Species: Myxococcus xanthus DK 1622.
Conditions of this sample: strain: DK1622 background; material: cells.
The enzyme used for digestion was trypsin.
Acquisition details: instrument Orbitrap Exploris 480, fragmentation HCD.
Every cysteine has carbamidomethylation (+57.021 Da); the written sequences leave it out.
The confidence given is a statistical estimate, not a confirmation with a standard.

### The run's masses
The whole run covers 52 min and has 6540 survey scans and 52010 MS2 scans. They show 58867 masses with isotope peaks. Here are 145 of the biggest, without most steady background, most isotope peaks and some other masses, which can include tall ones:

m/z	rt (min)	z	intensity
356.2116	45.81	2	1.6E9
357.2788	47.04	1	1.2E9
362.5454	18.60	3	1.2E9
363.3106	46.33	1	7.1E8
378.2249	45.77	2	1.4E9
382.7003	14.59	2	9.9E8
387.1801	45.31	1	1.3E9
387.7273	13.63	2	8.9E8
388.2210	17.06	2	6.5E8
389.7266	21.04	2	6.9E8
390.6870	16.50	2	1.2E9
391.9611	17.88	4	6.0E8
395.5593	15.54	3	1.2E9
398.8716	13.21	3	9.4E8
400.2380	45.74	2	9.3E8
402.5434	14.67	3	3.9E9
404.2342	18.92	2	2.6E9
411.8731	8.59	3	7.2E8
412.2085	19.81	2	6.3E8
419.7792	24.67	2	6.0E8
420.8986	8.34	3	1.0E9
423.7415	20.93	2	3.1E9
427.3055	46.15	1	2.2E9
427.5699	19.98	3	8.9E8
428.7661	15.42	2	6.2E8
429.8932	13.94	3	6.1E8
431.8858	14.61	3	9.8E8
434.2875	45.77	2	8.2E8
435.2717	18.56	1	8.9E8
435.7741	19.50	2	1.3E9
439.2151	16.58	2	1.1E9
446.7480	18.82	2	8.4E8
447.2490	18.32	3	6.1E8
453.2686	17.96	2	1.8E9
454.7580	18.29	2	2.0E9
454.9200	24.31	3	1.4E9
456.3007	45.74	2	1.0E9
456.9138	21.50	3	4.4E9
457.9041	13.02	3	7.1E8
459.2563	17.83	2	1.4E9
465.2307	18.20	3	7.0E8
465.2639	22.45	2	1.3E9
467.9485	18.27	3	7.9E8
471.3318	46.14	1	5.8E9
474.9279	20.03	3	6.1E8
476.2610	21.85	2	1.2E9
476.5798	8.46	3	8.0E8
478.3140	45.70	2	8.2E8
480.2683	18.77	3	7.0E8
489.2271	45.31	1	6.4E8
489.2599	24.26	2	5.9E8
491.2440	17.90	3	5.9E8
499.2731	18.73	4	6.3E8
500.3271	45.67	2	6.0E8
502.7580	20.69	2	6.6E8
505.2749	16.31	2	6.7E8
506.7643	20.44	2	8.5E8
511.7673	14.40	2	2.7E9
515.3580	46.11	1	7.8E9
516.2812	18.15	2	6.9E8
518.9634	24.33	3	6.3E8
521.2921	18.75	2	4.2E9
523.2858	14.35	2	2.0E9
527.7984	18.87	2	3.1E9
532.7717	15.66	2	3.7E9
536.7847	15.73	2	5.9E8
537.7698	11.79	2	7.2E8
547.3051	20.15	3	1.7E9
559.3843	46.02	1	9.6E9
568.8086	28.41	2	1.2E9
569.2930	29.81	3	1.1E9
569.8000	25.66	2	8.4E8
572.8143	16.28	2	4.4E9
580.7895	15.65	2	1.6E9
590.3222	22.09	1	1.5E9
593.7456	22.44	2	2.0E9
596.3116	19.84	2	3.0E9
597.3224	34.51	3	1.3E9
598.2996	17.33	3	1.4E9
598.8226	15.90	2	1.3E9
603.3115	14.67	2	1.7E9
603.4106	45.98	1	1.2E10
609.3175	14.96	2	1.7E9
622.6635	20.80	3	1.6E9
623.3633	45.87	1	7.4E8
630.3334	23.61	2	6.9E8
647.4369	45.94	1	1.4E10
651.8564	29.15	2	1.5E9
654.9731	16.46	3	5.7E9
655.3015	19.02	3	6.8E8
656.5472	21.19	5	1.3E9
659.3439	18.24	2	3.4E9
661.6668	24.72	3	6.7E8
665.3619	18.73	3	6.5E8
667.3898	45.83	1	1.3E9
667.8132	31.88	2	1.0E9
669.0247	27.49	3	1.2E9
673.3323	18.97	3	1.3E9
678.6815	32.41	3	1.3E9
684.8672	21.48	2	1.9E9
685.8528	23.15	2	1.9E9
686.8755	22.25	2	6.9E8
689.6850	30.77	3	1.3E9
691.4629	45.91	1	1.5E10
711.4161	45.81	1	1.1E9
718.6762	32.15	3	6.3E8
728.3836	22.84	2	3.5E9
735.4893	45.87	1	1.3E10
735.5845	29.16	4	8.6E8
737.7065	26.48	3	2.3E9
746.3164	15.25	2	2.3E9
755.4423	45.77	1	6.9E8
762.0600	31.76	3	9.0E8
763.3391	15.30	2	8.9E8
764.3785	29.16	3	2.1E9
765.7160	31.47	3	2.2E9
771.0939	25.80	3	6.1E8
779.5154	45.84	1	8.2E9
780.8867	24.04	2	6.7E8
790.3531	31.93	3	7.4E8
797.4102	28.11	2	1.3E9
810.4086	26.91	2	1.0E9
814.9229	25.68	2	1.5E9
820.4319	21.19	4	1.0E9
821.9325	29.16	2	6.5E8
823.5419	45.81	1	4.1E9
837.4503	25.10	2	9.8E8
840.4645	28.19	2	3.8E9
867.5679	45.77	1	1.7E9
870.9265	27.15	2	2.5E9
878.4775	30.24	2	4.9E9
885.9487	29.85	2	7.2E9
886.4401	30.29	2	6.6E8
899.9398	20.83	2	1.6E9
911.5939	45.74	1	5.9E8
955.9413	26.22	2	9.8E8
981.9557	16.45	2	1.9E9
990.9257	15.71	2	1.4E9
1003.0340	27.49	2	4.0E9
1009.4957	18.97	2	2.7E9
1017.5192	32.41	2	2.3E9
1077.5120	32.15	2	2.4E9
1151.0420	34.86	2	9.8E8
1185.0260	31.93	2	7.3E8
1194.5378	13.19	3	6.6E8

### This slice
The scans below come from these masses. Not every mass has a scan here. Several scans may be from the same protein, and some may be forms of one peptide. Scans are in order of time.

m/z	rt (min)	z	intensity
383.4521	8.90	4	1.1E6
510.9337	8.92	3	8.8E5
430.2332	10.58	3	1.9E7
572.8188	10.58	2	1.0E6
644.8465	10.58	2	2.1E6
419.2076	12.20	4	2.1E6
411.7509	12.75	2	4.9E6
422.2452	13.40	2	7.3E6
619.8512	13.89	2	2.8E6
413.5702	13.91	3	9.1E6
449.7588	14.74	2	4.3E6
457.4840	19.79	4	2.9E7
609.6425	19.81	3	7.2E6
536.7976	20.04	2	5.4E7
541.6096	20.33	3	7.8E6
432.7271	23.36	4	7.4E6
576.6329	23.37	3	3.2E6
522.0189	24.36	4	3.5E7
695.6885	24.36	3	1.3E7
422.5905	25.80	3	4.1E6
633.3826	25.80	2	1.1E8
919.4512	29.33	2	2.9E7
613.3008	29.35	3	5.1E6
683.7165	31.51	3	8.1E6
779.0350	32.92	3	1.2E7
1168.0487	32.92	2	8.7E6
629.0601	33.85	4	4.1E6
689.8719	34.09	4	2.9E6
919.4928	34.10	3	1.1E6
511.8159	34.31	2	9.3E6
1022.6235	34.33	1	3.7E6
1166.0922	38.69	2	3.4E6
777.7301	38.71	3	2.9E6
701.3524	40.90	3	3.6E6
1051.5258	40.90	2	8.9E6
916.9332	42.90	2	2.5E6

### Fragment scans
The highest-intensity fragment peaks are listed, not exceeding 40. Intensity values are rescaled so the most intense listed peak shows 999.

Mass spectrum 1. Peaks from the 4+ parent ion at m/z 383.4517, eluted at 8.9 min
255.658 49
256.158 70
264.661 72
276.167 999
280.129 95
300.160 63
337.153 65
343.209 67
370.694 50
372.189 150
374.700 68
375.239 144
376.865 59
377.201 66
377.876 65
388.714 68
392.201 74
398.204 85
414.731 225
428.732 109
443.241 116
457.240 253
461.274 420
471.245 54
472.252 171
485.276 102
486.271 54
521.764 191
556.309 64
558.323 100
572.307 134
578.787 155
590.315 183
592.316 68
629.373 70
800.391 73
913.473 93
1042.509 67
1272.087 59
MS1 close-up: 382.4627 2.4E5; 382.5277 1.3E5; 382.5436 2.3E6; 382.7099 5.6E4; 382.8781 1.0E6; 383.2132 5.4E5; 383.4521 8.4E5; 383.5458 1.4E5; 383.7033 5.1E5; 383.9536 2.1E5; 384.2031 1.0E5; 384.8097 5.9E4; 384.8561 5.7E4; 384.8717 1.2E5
Peak labels: y2 +TR = 276.167; y3 +V = 375.239; b4 = 485.276; b6++ +EE = 372.189; b7++ +L = 428.732; b8 +G = 913.473; b8++ = 457.240; b9 +E = 1042.509; b9++ = 521.764; b10++ +N = 578.787; y4-NH3 = 472.252
Top candidate: AKEREELGENVTR - firm
From: Uncharacterized protein (MXAN_3695, Q1D641)

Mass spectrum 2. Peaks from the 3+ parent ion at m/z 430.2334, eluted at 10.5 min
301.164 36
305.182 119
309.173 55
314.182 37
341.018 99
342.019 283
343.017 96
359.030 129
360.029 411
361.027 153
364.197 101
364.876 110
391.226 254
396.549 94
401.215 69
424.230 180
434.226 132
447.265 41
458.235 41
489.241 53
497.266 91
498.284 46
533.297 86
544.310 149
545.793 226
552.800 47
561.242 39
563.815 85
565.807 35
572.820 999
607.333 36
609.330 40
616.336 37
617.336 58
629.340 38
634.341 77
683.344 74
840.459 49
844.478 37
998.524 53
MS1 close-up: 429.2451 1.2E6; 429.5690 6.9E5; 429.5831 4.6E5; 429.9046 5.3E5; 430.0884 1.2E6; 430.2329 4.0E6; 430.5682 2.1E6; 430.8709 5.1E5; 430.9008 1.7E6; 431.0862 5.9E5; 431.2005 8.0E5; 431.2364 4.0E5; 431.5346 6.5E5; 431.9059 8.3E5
Peak labels: y3 +SAK = 305.182; y4 +E = 434.226; y5 +V = 533.297; y6 +T = 634.341; y8 +PL = 844.478; y10++ +SR = 544.310; y11++ +G = 572.820; y12++ +S = 616.336; y11-H2O++ = 563.815; y12-H2O++ = 607.333; p-H2O+++ = 424.230; int(GSR) = 301.164
Top candidate: GSGSRPLTVESAK - firm
From: Cell division protein FtsZ (ftsZ, Q1D0T7)

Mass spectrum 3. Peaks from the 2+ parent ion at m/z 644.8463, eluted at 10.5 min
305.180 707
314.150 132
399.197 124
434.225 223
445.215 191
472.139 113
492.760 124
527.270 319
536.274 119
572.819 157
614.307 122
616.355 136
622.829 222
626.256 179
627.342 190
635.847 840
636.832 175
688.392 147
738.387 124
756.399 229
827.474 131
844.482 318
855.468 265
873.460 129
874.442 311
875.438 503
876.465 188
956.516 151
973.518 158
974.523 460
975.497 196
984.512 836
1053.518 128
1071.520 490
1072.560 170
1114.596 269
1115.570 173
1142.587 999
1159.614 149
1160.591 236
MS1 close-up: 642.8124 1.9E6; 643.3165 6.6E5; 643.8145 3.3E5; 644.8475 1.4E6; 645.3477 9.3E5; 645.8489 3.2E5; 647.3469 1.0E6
The same neutral mass as scan 2, in a different charge state and at about the same time. Recurring here: scan 2's y3, y4, y8 and y11++.
Peak labels: y3 +SAK = 305.180; y4 +E = 434.225; y8 = 844.482; y11++ +GSR = 572.819; b5 = 445.215; b8 +PLT = 756.399; b9 +V = 855.468; b10 +E = 984.512; b10++ = 492.760; b11++ +S = 536.274; b12 +A = 1142.587; b8-H2O = 738.387; b11-H2O++ = 527.270; a9 = 827.474; a10 = 956.516; p-H2O++ = 635.847
Top candidate: GSGSRPLTVESAK - firm
From: Cell division protein FtsZ (ftsZ, Q1D0T7)

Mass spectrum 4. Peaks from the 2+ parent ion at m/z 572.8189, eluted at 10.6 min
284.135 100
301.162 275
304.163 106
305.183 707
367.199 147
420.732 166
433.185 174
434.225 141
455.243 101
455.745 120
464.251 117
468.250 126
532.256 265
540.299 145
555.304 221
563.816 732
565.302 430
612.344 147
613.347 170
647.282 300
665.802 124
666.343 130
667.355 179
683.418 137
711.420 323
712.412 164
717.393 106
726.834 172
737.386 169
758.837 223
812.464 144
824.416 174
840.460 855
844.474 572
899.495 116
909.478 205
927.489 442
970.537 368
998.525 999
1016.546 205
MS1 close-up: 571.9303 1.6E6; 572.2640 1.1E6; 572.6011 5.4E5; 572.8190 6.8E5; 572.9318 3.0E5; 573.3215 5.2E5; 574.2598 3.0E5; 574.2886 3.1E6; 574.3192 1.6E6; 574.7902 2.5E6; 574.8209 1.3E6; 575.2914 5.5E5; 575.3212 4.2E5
Compared with scan 3, the neutral mass is about 144.05 Da lighter. The two peak together, so the shorter may have broken off the longer in the ion source. The peaks in common include that scan's y3, y4 and y8. Moved by the same mass, divided by the ion's charge: scan 3's b5 to 301.162 (b3 here), b8 to 612.344 (b6 here), b9 to 711.420 (b7 here), b10 to 840.460 (b8 here), b10++ to 420.732 (b8++ here).
Peak labels: y3 +SAK = 305.183; y4 +E = 434.225; y8 = 844.474; b3 +GSR = 301.162; b6 +PLT = 612.344; b7 +V = 711.420; b8 +E = 840.460; b8++ = 420.732; b9 +S = 927.489; b9++ = 464.251; b10 +A = 998.525; b3-NH3 = 284.135; b9-H2O = 909.478; b9-H2O++ = 455.243; a7 = 683.418; a8 = 812.464; a9 = 899.495; a10 = 970.537; p-H2O++ = 563.816; int(PLTVE) = 540.299
Top candidate: GSRPLTVESAK - firm
From: Cell division protein FtsZ (ftsZ, Q1D0T7)

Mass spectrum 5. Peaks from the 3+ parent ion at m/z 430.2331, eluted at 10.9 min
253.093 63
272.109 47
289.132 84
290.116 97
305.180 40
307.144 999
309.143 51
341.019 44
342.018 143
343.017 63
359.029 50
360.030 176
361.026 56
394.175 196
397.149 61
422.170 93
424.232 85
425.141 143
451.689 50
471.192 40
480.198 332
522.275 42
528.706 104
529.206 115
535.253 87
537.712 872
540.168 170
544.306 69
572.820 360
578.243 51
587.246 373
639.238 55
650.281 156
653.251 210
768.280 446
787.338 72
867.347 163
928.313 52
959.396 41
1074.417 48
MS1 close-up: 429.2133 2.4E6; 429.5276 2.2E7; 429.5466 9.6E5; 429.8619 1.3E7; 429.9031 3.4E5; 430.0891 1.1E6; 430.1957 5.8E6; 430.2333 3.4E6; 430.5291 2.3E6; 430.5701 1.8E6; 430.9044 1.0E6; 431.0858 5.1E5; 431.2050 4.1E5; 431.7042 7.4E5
Same precursor as scan 2 and at about the same time. Shared peaks include scan 2's y3, y10++ and y11++.
Peak labels: y3 +SAK = 305.180; y10++ = 544.306; y11++ +G = 572.820; p-H2O+++ = 424.232
Top candidate: GSGSRPLTVESAK - good
From: Cell division protein FtsZ (ftsZ, Q1D0T7)
Likely interfering peptide: LVDGDHDIDCK, charge 3, m/z 429.53; its peaks: y2 = 307.144; y3 = 422.170; y4 = 535.253; y5 = 650.281; y6 = 787.338; y9 = 1074.417

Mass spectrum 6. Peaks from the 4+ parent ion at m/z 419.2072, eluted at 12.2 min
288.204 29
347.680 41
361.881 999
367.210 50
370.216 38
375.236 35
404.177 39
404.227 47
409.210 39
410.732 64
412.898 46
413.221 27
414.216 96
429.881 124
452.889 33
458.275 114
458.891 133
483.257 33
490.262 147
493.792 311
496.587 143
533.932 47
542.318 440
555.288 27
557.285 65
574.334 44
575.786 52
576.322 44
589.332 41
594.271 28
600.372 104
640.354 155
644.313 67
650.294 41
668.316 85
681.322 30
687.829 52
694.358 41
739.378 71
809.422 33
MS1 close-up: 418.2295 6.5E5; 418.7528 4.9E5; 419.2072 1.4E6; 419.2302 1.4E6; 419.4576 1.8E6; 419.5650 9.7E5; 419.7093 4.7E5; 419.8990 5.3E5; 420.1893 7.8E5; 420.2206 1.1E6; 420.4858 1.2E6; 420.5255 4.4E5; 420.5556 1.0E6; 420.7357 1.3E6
Peak labels: y4 = 557.285; y5++ +H = 347.680; y9++ = 575.786; y10++ +H = 644.313; y10+++ = 429.881; y11++ +S = 687.829; y11+++ = 458.891; y12+++ +L = 496.587
Top candidate: GELSHDEVIHHCLK - good
From: histidine kinase (MXAN_0095, Q1DG45)

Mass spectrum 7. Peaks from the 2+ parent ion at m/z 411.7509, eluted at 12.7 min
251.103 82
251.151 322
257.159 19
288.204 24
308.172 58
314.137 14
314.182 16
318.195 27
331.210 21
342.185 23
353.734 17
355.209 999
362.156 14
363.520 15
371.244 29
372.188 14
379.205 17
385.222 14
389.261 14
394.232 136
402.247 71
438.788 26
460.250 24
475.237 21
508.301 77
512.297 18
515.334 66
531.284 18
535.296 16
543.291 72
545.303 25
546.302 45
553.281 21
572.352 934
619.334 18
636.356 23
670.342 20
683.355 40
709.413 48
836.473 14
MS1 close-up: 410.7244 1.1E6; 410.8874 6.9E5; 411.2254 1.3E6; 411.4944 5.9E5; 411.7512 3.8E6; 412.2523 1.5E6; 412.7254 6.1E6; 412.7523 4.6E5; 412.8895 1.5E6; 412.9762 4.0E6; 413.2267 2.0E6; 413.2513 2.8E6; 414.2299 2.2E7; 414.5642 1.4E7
Peak labels: y3 +GVR = 331.210; y4 +A = 402.247; y5 +L = 515.334; y6 +G = 572.352; y7 +H = 709.413; y7++ = 355.209; b2 +IH = 251.151; b3 +G = 308.172; y2-NH3 = 257.159; y3-NH3 = 314.182; y4-NH3 = 385.222
Top candidate: IHGLAGVR - firm
From: Histidinol-phosphate aminotransferase (hisC, Q1D556)

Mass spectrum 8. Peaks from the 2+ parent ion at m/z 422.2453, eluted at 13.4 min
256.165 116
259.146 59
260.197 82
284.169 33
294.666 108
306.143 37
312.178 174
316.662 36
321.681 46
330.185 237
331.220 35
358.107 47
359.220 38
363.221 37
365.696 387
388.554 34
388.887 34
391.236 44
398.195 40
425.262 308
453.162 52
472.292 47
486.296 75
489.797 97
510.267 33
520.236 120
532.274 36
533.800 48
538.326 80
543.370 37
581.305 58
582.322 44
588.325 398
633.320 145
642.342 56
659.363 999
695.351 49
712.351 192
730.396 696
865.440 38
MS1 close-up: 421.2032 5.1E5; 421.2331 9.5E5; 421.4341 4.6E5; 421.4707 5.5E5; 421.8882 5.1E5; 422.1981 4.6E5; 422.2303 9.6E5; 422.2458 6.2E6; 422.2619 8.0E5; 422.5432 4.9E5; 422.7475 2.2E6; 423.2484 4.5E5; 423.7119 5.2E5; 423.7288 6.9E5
Peak labels: y2 +HR = 312.178; y3 +L = 425.262; y4 +Y = 588.325; y4++ = 294.666; y5 +A = 659.363; y5++ = 330.185; y6 +A = 730.396; b3 +LAA = 256.165; y5-NH3 = 642.342; int(AAY) = 306.143
Top candidate: LAAYLHR - firm
From: Histidinol-phosphate aminotransferase (hisC, Q1D556)

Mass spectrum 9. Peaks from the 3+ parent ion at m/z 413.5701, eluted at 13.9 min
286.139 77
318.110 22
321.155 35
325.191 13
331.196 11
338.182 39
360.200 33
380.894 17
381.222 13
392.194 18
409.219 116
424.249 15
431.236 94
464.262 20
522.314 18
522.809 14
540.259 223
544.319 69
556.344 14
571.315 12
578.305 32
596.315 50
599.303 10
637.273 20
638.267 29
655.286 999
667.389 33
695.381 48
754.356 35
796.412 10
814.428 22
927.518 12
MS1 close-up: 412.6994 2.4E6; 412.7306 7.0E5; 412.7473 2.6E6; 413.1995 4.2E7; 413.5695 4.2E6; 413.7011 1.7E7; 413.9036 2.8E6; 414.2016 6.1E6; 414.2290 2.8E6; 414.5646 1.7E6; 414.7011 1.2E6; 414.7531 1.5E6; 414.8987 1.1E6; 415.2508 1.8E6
Peak labels: y3 +NAR = 360.200; y4 +A = 431.236; y5 +L = 544.319; b6 = 596.315; b7 +V = 695.381; b6-H2O = 578.305; a7 = 667.389
Top candidate: SRPAPSVLANAR - good
From: Cell division protein FtsZ (ftsZ, Q1D0T7)

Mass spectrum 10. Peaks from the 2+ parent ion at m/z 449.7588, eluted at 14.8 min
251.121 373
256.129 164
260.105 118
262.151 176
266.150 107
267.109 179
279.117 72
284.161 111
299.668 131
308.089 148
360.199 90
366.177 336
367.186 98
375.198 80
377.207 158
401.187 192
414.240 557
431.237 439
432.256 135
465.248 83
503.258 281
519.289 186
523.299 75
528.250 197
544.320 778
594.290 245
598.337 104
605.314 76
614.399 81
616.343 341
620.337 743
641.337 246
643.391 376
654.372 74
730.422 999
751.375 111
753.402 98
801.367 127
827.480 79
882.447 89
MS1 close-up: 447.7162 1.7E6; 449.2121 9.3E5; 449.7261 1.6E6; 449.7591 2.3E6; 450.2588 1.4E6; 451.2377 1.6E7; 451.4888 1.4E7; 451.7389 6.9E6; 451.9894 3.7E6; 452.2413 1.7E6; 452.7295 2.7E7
Relative to scan 9, this peptide measures about 340.19 Da lighter. The peaks in common include that scan's y3, y4 and y5. Moved by the same mass: that scan's b6 to 256.129 (b3 here).
Peak labels: y3 +NAR = 360.199; y4 +A = 431.237; y5 +L = 544.320; y6 +V = 643.391; y7 +S = 730.422; y8 +P = 827.480; y8++ = 414.240; b3 +APS = 256.129; int(PSV-H2O) = 266.150; int(PSV) = 284.161
Top candidate: APSVLANAR - firm
From: Cell division protein FtsZ (ftsZ, Q1D0T7)

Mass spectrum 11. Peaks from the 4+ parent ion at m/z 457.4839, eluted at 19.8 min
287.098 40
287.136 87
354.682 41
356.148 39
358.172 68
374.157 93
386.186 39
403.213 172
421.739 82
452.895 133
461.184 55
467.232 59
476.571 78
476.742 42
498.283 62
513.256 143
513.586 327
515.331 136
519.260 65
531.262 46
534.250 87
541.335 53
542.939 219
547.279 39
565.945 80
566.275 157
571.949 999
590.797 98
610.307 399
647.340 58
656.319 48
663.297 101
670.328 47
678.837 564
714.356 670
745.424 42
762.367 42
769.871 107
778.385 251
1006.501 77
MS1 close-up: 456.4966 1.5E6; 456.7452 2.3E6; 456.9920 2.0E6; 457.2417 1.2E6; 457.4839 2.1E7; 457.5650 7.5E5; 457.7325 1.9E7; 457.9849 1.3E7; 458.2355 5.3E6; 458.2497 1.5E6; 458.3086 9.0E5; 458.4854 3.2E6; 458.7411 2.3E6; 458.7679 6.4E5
Peak labels: y3 +PMR = 403.213; y4 +M = 534.250; y5 +E = 663.297; y6 +V = 762.367; y10++ = 610.307; y11++ +H = 678.837; y11+++ = 452.895; y12++ +A = 714.356; y12+++ = 476.571; y13++ +Q = 778.385; y13+++ = 519.260; y14+++ +A = 542.939; y15+++ +S = 571.949; b12++ = 647.340; y3-NH3 = 386.186; y11-NH3++ = 670.328; y13-NH3++ = 769.871; int(SAQ) = 287.136; int(SAQA) = 358.172
Top candidate: ISAQAHGRPFVEMPMR - firm
From: Histidinol-phosphate aminotransferase (hisC, Q1D556)

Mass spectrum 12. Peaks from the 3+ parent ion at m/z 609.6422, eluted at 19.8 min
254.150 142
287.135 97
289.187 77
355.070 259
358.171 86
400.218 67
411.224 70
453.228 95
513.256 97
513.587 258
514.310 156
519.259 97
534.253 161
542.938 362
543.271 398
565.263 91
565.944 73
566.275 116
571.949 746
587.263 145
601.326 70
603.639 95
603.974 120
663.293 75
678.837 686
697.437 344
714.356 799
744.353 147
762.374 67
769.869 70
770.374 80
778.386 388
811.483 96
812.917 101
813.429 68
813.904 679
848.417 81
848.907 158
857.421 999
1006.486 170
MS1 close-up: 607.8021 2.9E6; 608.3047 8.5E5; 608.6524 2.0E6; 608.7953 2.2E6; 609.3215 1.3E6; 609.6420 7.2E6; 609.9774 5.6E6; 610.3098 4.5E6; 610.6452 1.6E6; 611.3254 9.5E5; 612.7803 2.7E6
Same neutral mass as scan 11, in a different charge state and at about the same time. Recurring here: that scan's y4, y5, y11++, y12++, y13++, y13+++, y14+++ and y15+++.
Peak labels: y4 = 534.253; y5 +E = 663.293; y8 +PFV = 1006.486; y11++ +HGR = 678.837; y12++ +A = 714.356; y13++ +Q = 778.386; y13+++ = 519.259; y14++ +A = 813.904; y14+++ = 542.938; y15++ +S = 857.421; y15+++ = 571.949; b4 = 400.218; b8++ = 411.224; y6-H2O = 744.353; y13-NH3++ = 769.869; y15-H2O++ = 848.417; y15-NH3++ = 848.907; b3-H2O = 254.150; p-H2O+++ = 603.639; p-NH3+++ = 603.974; int(SAQ) = 287.135; int(SAQA) = 358.171; y14+++ M+1 = 543.271; y13-NH3++ M+1 = 770.374
Top candidate: ISAQAHGRPFVEMPMR - firm
From: Histidinol-phosphate aminotransferase (hisC, Q1D556)

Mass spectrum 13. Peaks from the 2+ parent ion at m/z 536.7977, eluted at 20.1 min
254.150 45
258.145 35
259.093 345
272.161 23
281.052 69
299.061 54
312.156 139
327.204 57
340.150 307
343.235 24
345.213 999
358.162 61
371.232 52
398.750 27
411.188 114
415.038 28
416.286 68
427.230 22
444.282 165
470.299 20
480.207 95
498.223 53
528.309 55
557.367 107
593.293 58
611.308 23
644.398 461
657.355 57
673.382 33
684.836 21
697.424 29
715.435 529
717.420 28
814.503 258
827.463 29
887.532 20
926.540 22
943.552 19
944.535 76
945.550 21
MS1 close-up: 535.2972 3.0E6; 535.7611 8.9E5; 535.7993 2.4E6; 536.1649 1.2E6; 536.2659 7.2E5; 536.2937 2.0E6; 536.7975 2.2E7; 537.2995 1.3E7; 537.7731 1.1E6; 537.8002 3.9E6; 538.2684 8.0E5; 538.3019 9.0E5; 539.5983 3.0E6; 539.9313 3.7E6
Peak labels: y3 +PTK = 345.213; y4 +V = 444.282; y5 +L = 557.367; y6 +S = 644.398; y7 +A = 715.435; y8 +V = 814.503; y9 +E = 943.552; b2 +EE = 259.093; b3 +V = 358.162; y3-H2O = 327.204; y7-H2O = 697.424; y8-H2O++ = 398.750; b3-H2O = 340.150; b4-H2O = 411.188; b5-H2O = 498.223; b6-H2O = 611.308; int(ASL-H2O) = 254.150; int(VAS) = 258.145; int(ASL) = 272.161; int(VASL) = 371.232
Top candidate: EEVASLVPTK - firm
From: Cell division protein FtsZ (ftsZ, Q1D0T7)

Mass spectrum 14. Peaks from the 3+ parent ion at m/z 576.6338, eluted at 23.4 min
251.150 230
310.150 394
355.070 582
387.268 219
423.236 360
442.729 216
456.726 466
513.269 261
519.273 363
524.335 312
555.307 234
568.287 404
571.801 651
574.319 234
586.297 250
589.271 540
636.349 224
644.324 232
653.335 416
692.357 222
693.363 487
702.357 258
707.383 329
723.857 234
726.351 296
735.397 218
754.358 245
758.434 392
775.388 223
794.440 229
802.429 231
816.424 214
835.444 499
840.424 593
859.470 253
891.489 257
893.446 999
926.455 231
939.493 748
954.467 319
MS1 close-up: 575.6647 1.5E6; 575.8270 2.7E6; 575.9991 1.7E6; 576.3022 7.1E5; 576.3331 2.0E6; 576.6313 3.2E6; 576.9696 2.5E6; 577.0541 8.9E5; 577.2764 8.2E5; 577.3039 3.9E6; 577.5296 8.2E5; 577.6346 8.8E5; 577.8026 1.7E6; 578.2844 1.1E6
Peak labels: y3 +LVR = 387.268; y4 +H = 524.335; y6 +SF = 758.434; y7 +T = 859.470; y10++ +PDA = 571.801; y11++ +Y = 653.335; y13+++ +HL = 519.273; b3 +ATH = 310.150; b4 +L = 423.236; b5 +Y = 586.297; y11-H2O++ = 644.324; b5-H2O = 568.287
Top candidate: ATHLYPDATSFHLVR - firm
From: Histidinol-phosphate aminotransferase (hisC, Q1D556)

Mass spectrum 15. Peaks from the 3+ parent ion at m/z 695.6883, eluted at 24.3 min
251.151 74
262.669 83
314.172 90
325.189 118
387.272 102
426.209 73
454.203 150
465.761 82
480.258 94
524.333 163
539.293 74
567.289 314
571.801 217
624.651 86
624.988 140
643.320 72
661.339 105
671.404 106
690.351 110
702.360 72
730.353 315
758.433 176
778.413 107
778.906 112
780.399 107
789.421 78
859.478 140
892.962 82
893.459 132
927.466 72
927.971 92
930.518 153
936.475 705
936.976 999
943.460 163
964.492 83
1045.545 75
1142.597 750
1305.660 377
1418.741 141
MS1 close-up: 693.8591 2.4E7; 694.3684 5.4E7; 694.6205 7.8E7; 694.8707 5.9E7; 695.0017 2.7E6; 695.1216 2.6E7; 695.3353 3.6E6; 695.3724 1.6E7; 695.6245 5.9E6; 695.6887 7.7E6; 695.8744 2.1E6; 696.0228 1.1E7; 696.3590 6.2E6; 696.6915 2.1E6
Compared with scan 14, the neutral mass is about 357.16 Da heavier. Shared peaks include that scan's y3, y4, y6, y7 and y10++. Moved by the same mass: scan 14's b4 to 780.399 (b8 here), b5 to 943.460 (b9 here).
Peak labels: y3 +LVR = 387.272; y4 +H = 524.333; y4++ = 262.669; y5 +F = 671.404; y6 +S = 758.433; y7 +T = 859.478; y8 +A = 930.518; y8++ = 465.761; y9 +D = 1045.545; y10 +P = 1142.597; y10++ = 571.801; y11 +Y = 1305.660; y12 +L = 1418.741; y13++ +H = 778.413; y16++ +GAT = 892.962; y17++ +S = 936.475; y17+++ = 624.651; b8 = 780.399; b9 +Y = 943.460; y17-H2O++ = 927.466; y17-NH3++ = 927.971; int(HL) = 251.151; y17+++ M+1 = 624.988; y16++ M+1 = 893.459; y17++ M+1 = 936.976
Top candidate: NVSGATHLYPDATSFHLVR - firm
From: Histidinol-phosphate aminotransferase (hisC, Q1D556)

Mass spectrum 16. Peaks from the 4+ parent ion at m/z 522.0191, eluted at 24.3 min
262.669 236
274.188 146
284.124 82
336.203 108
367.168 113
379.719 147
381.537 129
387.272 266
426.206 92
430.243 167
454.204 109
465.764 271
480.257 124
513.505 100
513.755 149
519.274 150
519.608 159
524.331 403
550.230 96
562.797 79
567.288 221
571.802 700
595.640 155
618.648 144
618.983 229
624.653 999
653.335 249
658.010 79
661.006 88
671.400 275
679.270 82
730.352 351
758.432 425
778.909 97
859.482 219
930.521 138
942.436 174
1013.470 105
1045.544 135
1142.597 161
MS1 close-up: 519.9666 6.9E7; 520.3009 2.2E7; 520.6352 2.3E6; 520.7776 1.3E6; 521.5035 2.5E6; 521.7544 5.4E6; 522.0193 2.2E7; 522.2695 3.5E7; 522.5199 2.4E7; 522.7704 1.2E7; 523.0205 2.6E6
The same neutral mass as scan 15, in a different charge state and at about the same time. Recurring here: that scan's y6, y7, y8, y8++, y9, y10, y10++ and y17+++.
Peak labels: y2 +VR = 274.188; y3 +L = 387.272; y4 +H = 524.331; y4++ = 262.669; y5 +F = 671.400; y5++ = 336.203; y6 +S = 758.432; y6++ = 379.719; y7 +T = 859.482; y7++ = 430.243; y8 +A = 930.521; y8++ = 465.764; y9 +D = 1045.544; y10 +P = 1142.597; y10++ = 571.802; y10+++ = 381.537; y11++ +Y = 653.335; y13+++ +HL = 519.274; y16+++ +GAT = 595.640; y17+++ +S = 624.653; y10-H2O++ = 562.797; b3-NH3 = 284.124; y13+++ M+1 = 519.608
Top candidate: NVSGATHLYPDATSFHLVR - firm
From: Histidinol-phosphate aminotransferase (hisC, Q1D556)

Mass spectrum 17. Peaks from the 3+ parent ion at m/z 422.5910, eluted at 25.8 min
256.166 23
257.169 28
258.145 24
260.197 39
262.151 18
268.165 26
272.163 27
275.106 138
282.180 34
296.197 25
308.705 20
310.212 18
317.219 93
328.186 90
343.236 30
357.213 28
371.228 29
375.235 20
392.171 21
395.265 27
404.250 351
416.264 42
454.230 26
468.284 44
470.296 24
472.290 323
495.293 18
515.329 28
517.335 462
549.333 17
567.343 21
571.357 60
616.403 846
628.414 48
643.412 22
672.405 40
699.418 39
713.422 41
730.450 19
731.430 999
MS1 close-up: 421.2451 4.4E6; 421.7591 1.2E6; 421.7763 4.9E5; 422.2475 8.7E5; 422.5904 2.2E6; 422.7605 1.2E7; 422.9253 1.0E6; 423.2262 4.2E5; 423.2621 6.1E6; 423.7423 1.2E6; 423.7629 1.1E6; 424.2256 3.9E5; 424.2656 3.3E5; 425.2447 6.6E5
Peak labels: y2 +SR = 262.151; y3 +L = 375.235; y4 +P = 472.290; y5 +V = 571.357; y6 +Q = 699.418; b3 +TVA = 272.163; b5 +PV = 468.284; b6 +V = 567.343; b6-H2O = 549.333
Top candidate: TVAPVVQVPLSR - good
From: Cell division protein FtsZ (ftsZ, Q1D0T7)

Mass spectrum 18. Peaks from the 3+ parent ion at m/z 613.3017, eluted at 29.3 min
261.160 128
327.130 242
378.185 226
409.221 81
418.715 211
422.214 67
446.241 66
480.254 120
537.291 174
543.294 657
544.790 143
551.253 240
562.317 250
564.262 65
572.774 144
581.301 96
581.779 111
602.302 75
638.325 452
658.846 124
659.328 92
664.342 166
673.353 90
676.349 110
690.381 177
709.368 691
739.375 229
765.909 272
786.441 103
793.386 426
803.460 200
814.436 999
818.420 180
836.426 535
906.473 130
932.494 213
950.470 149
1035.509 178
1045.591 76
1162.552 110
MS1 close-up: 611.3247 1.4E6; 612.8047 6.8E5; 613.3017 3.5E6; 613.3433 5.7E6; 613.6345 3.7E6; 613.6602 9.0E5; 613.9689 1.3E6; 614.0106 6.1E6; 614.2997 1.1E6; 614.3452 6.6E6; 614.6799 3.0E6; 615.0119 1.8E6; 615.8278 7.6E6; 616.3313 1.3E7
Peak labels: y3 +FSR = 409.221; y4 +A = 480.254; y5 +T = 581.301; y6 +G = 638.325; y7 +T = 739.375; y8 +P = 836.426; y8++ = 418.715; y9 +N = 950.470; y11 +PD = 1162.552; y11++ = 581.779; b3 +MVF = 378.185; b6 +LAN = 676.349; y8-H2O = 818.420; y11-H2O++ = 572.774; b6-NH3 = 659.328; int(NPD) = 327.130; int(FLAN) = 446.241
Top candidate: MVFLANPDNPTGTAFSR - firm
From: Histidinol-phosphate aminotransferase (hisC, Q1D556)

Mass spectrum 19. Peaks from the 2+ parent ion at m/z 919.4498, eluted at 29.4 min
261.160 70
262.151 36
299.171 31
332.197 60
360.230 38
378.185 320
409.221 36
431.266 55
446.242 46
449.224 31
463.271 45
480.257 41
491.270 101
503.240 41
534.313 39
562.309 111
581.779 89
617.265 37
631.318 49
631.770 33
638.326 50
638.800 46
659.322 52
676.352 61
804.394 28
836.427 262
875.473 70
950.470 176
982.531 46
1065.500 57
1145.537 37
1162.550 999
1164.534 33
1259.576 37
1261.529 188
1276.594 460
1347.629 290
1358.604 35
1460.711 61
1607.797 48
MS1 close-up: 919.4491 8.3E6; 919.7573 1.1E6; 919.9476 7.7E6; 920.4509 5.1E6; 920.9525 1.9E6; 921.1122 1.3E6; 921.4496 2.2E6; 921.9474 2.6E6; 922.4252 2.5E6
The same neutral mass as scan 18, at another charge and at about the same time. Recurring here: scan 18's b6, y3, y4, y6, y8, y9, y11 and y11++.
Peak labels: y2 +SR = 262.151; y3 +F = 409.221; y4 +A = 480.257; y6 +GT = 638.326; y8 +PT = 836.427; y9 +N = 950.470; y10 +D = 1065.500; y11 +P = 1162.550; y11++ = 581.779; y12 +N = 1276.594; y12++ = 638.800; y13 +A = 1347.629; y14 +L = 1460.711; y15 +F = 1607.797; y15++ = 804.394; b3 +MVF = 378.185; b4 +L = 491.270; b5 +A = 562.309; b6 +N = 676.352; y12-NH3 = 1259.576; b6-NH3 = 659.322; a4 = 463.271; a5 = 534.313; int(FL) = 261.160; int(LAN) = 299.171; int(FLA) = 332.197; int(VFL) = 360.230; int(VFLA) = 431.266; int(FLAN) = 446.242
Top candidate: MVFLANPDNPTGTAFSR - firm
From: Histidinol-phosphate aminotransferase (hisC, Q1D556)

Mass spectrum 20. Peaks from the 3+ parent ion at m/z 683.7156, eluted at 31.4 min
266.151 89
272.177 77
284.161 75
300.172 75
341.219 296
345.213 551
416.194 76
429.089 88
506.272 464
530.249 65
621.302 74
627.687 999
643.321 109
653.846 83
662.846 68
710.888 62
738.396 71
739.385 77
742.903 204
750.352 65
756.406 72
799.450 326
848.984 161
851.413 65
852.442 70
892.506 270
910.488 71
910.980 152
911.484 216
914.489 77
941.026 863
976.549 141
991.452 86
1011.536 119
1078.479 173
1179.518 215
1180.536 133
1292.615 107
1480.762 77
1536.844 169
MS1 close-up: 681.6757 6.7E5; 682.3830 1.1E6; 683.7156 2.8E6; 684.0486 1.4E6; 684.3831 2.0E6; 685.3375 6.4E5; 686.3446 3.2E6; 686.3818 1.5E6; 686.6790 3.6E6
Peak labels: y3 +PTK = 345.213; y14++ = 742.903; y15++ +L = 799.450; y16++ +V = 848.984; y17++ +S = 892.506; y18++ +P = 941.026; y18+++ = 627.687; y19++ +A = 976.549; b3 +PAP = 266.151; int(PSV) = 284.161
Top candidate: PAPSVLANAREEVASLVPTK - good
From: Cell division protein FtsZ (ftsZ, Q1D0T7)

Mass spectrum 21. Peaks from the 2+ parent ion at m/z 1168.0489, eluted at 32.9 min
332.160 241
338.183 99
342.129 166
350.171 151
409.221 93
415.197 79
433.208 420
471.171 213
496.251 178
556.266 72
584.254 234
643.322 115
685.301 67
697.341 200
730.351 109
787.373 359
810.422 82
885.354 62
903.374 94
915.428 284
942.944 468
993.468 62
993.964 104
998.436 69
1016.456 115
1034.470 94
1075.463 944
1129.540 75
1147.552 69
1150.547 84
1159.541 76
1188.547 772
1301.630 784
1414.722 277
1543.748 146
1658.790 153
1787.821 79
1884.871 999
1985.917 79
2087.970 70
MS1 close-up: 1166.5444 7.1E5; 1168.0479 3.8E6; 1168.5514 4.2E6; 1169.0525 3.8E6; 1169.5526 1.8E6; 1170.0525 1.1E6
Peak labels: y2 +YR = 338.183; y3 +A = 409.221; y4 +S = 496.251; y5 +F = 643.322; y6 +S = 730.351; y7 +G = 787.373; y8 +Q = 915.428; y9 +C = 1075.463; y10 +L = 1188.547; y11 +L = 1301.630; y12 +I = 1414.722; y13 +E = 1543.748; y14 +D = 1658.790; y15 +E = 1787.821; y16 +P = 1884.871; y16++ = 942.944; y17 +T = 1985.917; y17++ = 993.468; b3 +TFT = 350.171; b9 = 1034.470; b10 +L = 1147.552; b3-H2O = 332.160; b4-H2O = 433.208; b8-H2O = 903.374; b9-H2O = 1016.456; b10-H2O = 1129.540; p-NH3++ = 1159.541; int(PED) = 342.129; int(PEDE) = 471.171; int(PEDEI) = 584.254; int(PEDEIL) = 697.341; y17++ M+1 = 993.964
Top candidate: TFTTPEDEILLCQGSFSAYR - firm
From: Histidinol-phosphate aminotransferase (hisC, Q1D556)

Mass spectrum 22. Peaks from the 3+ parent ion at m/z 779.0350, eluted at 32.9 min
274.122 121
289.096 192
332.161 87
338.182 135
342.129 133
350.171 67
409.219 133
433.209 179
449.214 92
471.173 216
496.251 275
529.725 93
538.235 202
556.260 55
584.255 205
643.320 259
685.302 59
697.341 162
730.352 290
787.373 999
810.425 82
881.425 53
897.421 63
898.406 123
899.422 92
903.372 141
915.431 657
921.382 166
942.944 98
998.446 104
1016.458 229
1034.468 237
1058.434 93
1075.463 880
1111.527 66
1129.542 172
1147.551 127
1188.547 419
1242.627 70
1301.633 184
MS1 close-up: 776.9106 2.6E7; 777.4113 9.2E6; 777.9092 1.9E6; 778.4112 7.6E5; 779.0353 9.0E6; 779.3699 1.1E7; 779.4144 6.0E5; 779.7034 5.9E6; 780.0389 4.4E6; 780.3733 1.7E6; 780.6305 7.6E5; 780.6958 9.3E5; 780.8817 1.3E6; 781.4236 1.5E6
Same neutral mass as scan 21, in a different charge state and at about the same time. The peaks in common include scan 21's y5, y6, y7, y8, y9, y10, y11 and y16++.
Peak labels: y2 +YR = 338.182; y3 +A = 409.219; y4 +S = 496.251; y5 +F = 643.320; y6 +S = 730.352; y7 +G = 787.373; y8 +Q = 915.431; y9 +C = 1075.463; y9++ = 538.235; y10 +L = 1188.547; y11 +L = 1301.633; y16++ = 942.944; b3 +TFT = 350.171; b8 = 921.382; b9 +I = 1034.468; b10 +L = 1147.551; y8-H2O = 897.421; y8-NH3 = 898.406; y8-H2O++ = 449.214; y9-NH3 = 1058.434; y9-NH3++ = 529.725; b3-H2O = 332.161; b4-H2O = 433.209; b8-H2O = 903.372; b9-H2O = 1016.458; b10-H2O = 1129.542; b11-H2O = 1242.627; int(LC) = 274.122; int(CQ) = 289.096; int(PED) = 342.129; int(PEDE) = 471.173; int(PEDEI) = 584.255; int(PEDEIL) = 697.341
Top candidate: TFTTPEDEILLCQGSFSAYR - firm
From: Histidinol-phosphate aminotransferase (hisC, Q1D556)

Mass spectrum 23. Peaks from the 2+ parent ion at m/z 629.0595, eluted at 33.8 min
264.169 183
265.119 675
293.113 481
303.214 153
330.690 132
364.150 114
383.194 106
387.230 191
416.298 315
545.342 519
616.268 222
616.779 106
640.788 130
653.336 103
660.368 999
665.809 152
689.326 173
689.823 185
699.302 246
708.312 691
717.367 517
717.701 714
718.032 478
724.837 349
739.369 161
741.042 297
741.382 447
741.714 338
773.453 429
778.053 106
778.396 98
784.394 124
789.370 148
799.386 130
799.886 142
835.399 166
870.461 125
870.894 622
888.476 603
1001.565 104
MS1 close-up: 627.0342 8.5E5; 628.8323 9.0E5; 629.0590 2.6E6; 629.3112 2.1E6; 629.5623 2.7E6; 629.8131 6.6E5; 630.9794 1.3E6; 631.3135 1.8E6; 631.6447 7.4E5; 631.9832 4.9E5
Peak labels: no assignments
Top candidate: no confident match

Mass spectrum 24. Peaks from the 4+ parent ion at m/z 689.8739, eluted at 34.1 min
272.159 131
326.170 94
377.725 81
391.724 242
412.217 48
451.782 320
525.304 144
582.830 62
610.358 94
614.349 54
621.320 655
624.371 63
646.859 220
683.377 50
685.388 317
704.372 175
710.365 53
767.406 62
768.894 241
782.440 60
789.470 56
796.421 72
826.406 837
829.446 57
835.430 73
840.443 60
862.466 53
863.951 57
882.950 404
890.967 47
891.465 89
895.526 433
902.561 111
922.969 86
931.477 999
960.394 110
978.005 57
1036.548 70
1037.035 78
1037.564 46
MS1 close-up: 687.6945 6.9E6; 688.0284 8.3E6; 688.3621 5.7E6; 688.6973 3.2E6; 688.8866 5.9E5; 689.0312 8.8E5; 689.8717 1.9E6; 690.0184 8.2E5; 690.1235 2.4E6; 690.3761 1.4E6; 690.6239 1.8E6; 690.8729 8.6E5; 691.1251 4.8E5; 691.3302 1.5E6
Peak labels: y6 = 789.470; y7 +I = 902.561; y7++ = 451.782; y9++ +FD = 582.830; y10++ +Q = 646.859; y11++ +D = 704.372; y12++ +E = 768.894; y13++ +D = 826.406; y14++ +L = 882.950; y15++ +P = 931.477; y15+++ = 621.320; y17++ +PL = 1036.548; b3 +TAV = 272.159; b6 +VKD = 614.349; b7 +A = 685.388; b8 +P = 782.440; b8++ = 391.724; b9 +L = 895.526; y15-NH3++ = 922.969; int(PLD) = 326.170; int(KDAP) = 412.217
Top candidate: TAVVKDAPLPLDEDQFDIPTFLRR - firm
From: Cell division protein FtsZ (ftsZ, Q1D0T7)

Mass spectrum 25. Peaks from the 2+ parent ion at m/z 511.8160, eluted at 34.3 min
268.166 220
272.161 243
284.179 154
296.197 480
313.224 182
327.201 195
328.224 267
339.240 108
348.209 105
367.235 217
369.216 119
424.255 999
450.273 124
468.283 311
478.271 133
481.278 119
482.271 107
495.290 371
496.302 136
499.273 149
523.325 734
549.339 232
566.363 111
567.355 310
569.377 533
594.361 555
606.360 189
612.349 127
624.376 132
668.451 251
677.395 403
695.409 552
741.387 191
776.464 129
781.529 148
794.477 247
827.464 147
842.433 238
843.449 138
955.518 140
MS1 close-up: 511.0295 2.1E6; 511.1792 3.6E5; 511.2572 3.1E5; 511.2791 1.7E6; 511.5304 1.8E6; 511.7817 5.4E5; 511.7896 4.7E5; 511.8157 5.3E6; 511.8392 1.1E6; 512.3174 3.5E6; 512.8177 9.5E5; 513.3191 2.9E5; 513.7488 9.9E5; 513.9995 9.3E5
Against scan 17, the neutral mass is about 243.13 Da lighter. Shared peaks include that scan's b3, b5 and b6. Moved by the same mass: that scan's y5 to 328.224 (y3 here).
Peak labels: y3 +VPL = 328.224; b3 +TVA = 272.161; b4 +P = 369.216; b5 +V = 468.283; b6 +V = 567.355; b7 +Q = 695.409; b8 +V = 794.477; b5-H2O = 450.273; b6-H2O = 549.339; b7-H2O = 677.395; b8-H2O = 776.464; int(VAP) = 268.166; int(PVV) = 296.197; int(VVQ) = 327.201; int(VAPV) = 367.235; int(PVVQ) = 424.255; int(PVVQV) = 523.325
Top candidate: TVAPVVQVPL - firm
From: Cell division protein FtsZ (ftsZ, Q1D0T7)

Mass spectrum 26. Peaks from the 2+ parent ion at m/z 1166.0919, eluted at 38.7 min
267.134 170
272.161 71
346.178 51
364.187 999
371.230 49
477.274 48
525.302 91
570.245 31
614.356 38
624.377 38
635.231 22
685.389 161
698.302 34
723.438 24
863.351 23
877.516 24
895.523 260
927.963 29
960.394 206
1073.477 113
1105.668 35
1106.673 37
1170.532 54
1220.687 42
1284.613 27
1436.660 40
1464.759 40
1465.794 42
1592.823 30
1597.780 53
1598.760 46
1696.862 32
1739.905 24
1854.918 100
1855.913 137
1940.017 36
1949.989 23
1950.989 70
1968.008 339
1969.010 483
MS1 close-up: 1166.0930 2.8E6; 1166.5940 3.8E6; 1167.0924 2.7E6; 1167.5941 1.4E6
Against scan 24, this peptide measures about 425.30 Da lighter. The peaks in common include that scan's b3, b6, b7 and b9. Moved by the same mass: scan 24's y7 to 477.274 (y4 here).
Peak labels: y2 +TF = 267.134; y3 +P = 364.187; y4 +I = 477.274; y12 = 1436.660; b3 +TAV = 272.161; b4 +V = 371.230; b6 +KD = 614.356; b7 +A = 685.389; b9 +PL = 895.523; b11 +PL = 1105.668; b12 +D = 1220.687; b14 +ED = 1464.759; b15 +Q = 1592.823; b16 +F = 1739.905; b17 +D = 1854.918; b17++ = 927.963; b18 +I = 1968.008; y3-H2O = 346.178; b9-H2O = 877.516; b18-H2O = 1949.989; b18-NH3 = 1950.989; a18 = 1940.017; int(PLDED) = 570.245; int(PLDEDQ) = 698.302; b11 M+1 = 1106.673; b17 M+1 = 1855.913; b18 M+1 = 1969.010
Top candidate: TAVVKDAPLPLDEDQFDIPTF - firm
From: Cell division protein FtsZ (ftsZ, Q1D0T7)

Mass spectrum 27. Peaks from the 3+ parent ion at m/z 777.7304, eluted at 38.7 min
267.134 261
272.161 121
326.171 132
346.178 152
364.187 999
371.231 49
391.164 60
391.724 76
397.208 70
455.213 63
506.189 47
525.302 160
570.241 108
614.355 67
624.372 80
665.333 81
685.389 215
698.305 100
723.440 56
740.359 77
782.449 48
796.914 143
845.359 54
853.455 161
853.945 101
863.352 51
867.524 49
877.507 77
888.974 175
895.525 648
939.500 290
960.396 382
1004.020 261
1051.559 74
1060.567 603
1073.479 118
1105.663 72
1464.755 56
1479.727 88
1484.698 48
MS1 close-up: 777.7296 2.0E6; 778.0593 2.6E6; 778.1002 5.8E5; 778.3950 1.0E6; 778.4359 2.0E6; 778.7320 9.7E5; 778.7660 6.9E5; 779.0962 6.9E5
Same neutral mass as scan 26, in a different charge state and at about the same time. The peaks in common include that scan's b4, b6, b7, b9, b11, b14, y2 and y3.
Peak labels: y2 +TF = 267.134; y3 +P = 364.187; b3 +TAV = 272.161; b4 +V = 371.231; b6 +KD = 614.355; b7 +A = 685.389; b8 +P = 782.449; b8++ = 391.724; b9 +L = 895.525; b11 +PL = 1105.663; b14 +DED = 1464.755; b15++ +Q = 796.914; y3-H2O = 346.178; int(PLD) = 326.171; int(DQF) = 391.164; int(DAPL) = 397.208; int(PLDE) = 455.213; int(DQFD) = 506.189; int(PLDED) = 570.241; int(PLDEDQ) = 698.305
Top candidate: TAVVKDAPLPLDEDQFDIPTF - firm
From: Cell division protein FtsZ (ftsZ, Q1D0T7)

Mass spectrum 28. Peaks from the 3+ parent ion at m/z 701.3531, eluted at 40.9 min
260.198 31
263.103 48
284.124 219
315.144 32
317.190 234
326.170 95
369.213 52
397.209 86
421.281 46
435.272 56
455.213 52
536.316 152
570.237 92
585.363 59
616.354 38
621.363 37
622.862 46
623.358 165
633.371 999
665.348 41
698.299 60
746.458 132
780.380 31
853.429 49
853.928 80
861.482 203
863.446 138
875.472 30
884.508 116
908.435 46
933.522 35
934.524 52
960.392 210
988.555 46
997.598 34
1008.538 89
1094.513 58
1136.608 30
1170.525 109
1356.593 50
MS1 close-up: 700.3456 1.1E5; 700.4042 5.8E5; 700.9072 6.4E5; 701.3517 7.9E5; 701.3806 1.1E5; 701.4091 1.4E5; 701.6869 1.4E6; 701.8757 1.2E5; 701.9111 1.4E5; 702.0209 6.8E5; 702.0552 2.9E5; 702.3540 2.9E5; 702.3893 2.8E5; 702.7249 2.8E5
Peak labels: y3 +FLR = 435.272; y4 +T = 536.316; y5 +P = 633.371; y5++ = 317.190; y6 +I = 746.458; y7 +D = 861.482; y9 +QF = 1136.608; y14++ = 853.429; b3 +DAP = 284.124; b4 +L = 397.209; b12 = 1356.593; a4 = 369.213; int(FD) = 263.103; int(PLD) = 326.170; int(PLPL) = 421.281; int(PLDE) = 455.213; int(PLDED) = 570.237; int(PLPLDE) = 665.348; int(PLDEDQ) = 698.299; y14++ M+1 = 853.928
Top candidate: DAPLPLDEDQFDIPTFLR - firm
From: Cell division protein FtsZ (ftsZ, Q1D0T7)

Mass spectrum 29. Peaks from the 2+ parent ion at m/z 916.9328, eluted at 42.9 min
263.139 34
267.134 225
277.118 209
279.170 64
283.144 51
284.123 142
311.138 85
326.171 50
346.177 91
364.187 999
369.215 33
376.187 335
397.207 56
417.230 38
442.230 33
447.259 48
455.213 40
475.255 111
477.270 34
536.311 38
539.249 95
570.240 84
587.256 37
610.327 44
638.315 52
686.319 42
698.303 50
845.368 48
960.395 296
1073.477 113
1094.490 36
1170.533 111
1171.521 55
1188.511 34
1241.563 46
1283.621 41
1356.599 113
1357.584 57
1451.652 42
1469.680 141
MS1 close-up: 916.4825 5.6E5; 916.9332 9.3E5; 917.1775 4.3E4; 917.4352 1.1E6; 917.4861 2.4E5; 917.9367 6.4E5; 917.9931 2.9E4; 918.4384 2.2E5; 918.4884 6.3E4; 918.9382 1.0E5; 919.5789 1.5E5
Compared with scan 28, this peptide measures about 269.19 Da lighter. Shared peaks include that scan's b3, b4 and b12. Shifted by that mass: scan 28's y4 to 267.134 (y2 here), y5 to 364.187 (y3 here), y6 to 477.270 (y4 here).
Peak labels: y2 +TF = 267.134; y3 +P = 364.187; y4 +I = 477.270; b3 +DAP = 284.123; b4 +L = 397.207; b10 = 1094.490; b11 +F = 1241.563; b12 +D = 1356.599; b13 +I = 1469.680; y3-H2O = 346.177; b13-H2O = 1451.652; a4 = 369.215; int(PLD) = 326.171; int(FDI) = 376.187; int(PLDE) = 455.213; int(PLPLD) = 536.311; int(PLDED) = 570.240; int(PLDEDQ) = 698.303
Top candidate: DAPLPLDEDQFDIPTF - good
From: Cell division protein FtsZ (ftsZ, Q1D0T7)

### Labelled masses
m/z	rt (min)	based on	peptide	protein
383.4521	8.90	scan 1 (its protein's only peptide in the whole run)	AKEREELGENVTR	Uncharacterized protein (Q1D641) (rests on one peptide)
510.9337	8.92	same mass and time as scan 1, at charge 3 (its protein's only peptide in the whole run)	AKEREELGENVTR	Uncharacterized protein (Q1D641) (rests on one peptide)
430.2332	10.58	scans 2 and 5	GSGSRPLTVESAK	ftsZ
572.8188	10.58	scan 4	GSRPLTVESAK	ftsZ
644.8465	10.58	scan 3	GSGSRPLTVESAK	ftsZ
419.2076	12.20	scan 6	GELSHDEVIHHCLK	histidine kinase (Q1DG45)
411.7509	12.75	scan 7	IHGLAGVR	hisC
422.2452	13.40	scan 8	LAAYLHR	hisC
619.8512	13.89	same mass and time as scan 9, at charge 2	SRPAPSVLANAR	ftsZ
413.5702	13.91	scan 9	SRPAPSVLANAR	ftsZ
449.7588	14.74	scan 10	APSVLANAR	ftsZ
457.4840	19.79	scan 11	ISAQAHGRPFVEMPMR	hisC
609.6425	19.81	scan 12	ISAQAHGRPFVEMPMR	hisC
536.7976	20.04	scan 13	EEVASLVPTK	ftsZ
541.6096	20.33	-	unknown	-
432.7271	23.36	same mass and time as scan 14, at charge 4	ATHLYPDATSFHLVR	hisC
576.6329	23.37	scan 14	ATHLYPDATSFHLVR	hisC
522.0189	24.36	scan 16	NVSGATHLYPDATSFHLVR	hisC
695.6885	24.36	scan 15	NVSGATHLYPDATSFHLVR	hisC
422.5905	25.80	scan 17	TVAPVVQVPLSR	ftsZ
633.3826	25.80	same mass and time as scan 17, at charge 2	TVAPVVQVPLSR	ftsZ
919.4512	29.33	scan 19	MVFLANPDNPTGTAFSR	hisC
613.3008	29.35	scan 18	MVFLANPDNPTGTAFSR	hisC
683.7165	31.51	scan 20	PAPSVLANAREEVASLVPTK	ftsZ
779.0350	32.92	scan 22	TFTTPEDEILLCQGSFSAYR	hisC
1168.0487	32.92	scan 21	TFTTPEDEILLCQGSFSAYR	hisC
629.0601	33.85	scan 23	unknown	-
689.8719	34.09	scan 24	TAVVKDAPLPLDEDQFDIPTFLRR	ftsZ
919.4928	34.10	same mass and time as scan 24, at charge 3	TAVVKDAPLPLDEDQFDIPTFLRR	ftsZ
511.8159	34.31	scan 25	TVAPVVQVPL	ftsZ
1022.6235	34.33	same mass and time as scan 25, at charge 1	TVAPVVQVPL	ftsZ
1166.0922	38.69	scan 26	TAVVKDAPLPLDEDQFDIPTF	ftsZ
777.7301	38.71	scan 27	TAVVKDAPLPLDEDQFDIPTF	ftsZ
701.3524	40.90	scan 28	DAPLPLDEDQFDIPTFLR	ftsZ
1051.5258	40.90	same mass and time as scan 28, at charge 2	DAPLPLDEDQFDIPTFLR	ftsZ
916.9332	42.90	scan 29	DAPLPLDEDQFDIPTF	ftsZ

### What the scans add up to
- Scans 2, 3, 4, 5, 9, 10, 13, 17, 20, 24, 25, 26, 27, 28 and 29: 12 peptides of Cell division protein FtsZ (ftsZ, Q1D0T7). These scans cover residues 325-369 and 375-398 of its 405 residues.
- Scans 7, 8, 11, 12, 14, 15, 16, 18, 19, 21 and 22: 7 peptides of Histidinol-phosphate aminotransferase (hisC, Q1D556). These scans cover residues 55-73, 102-137, 157-173, 226-233 and 243-249 of its 363 residues.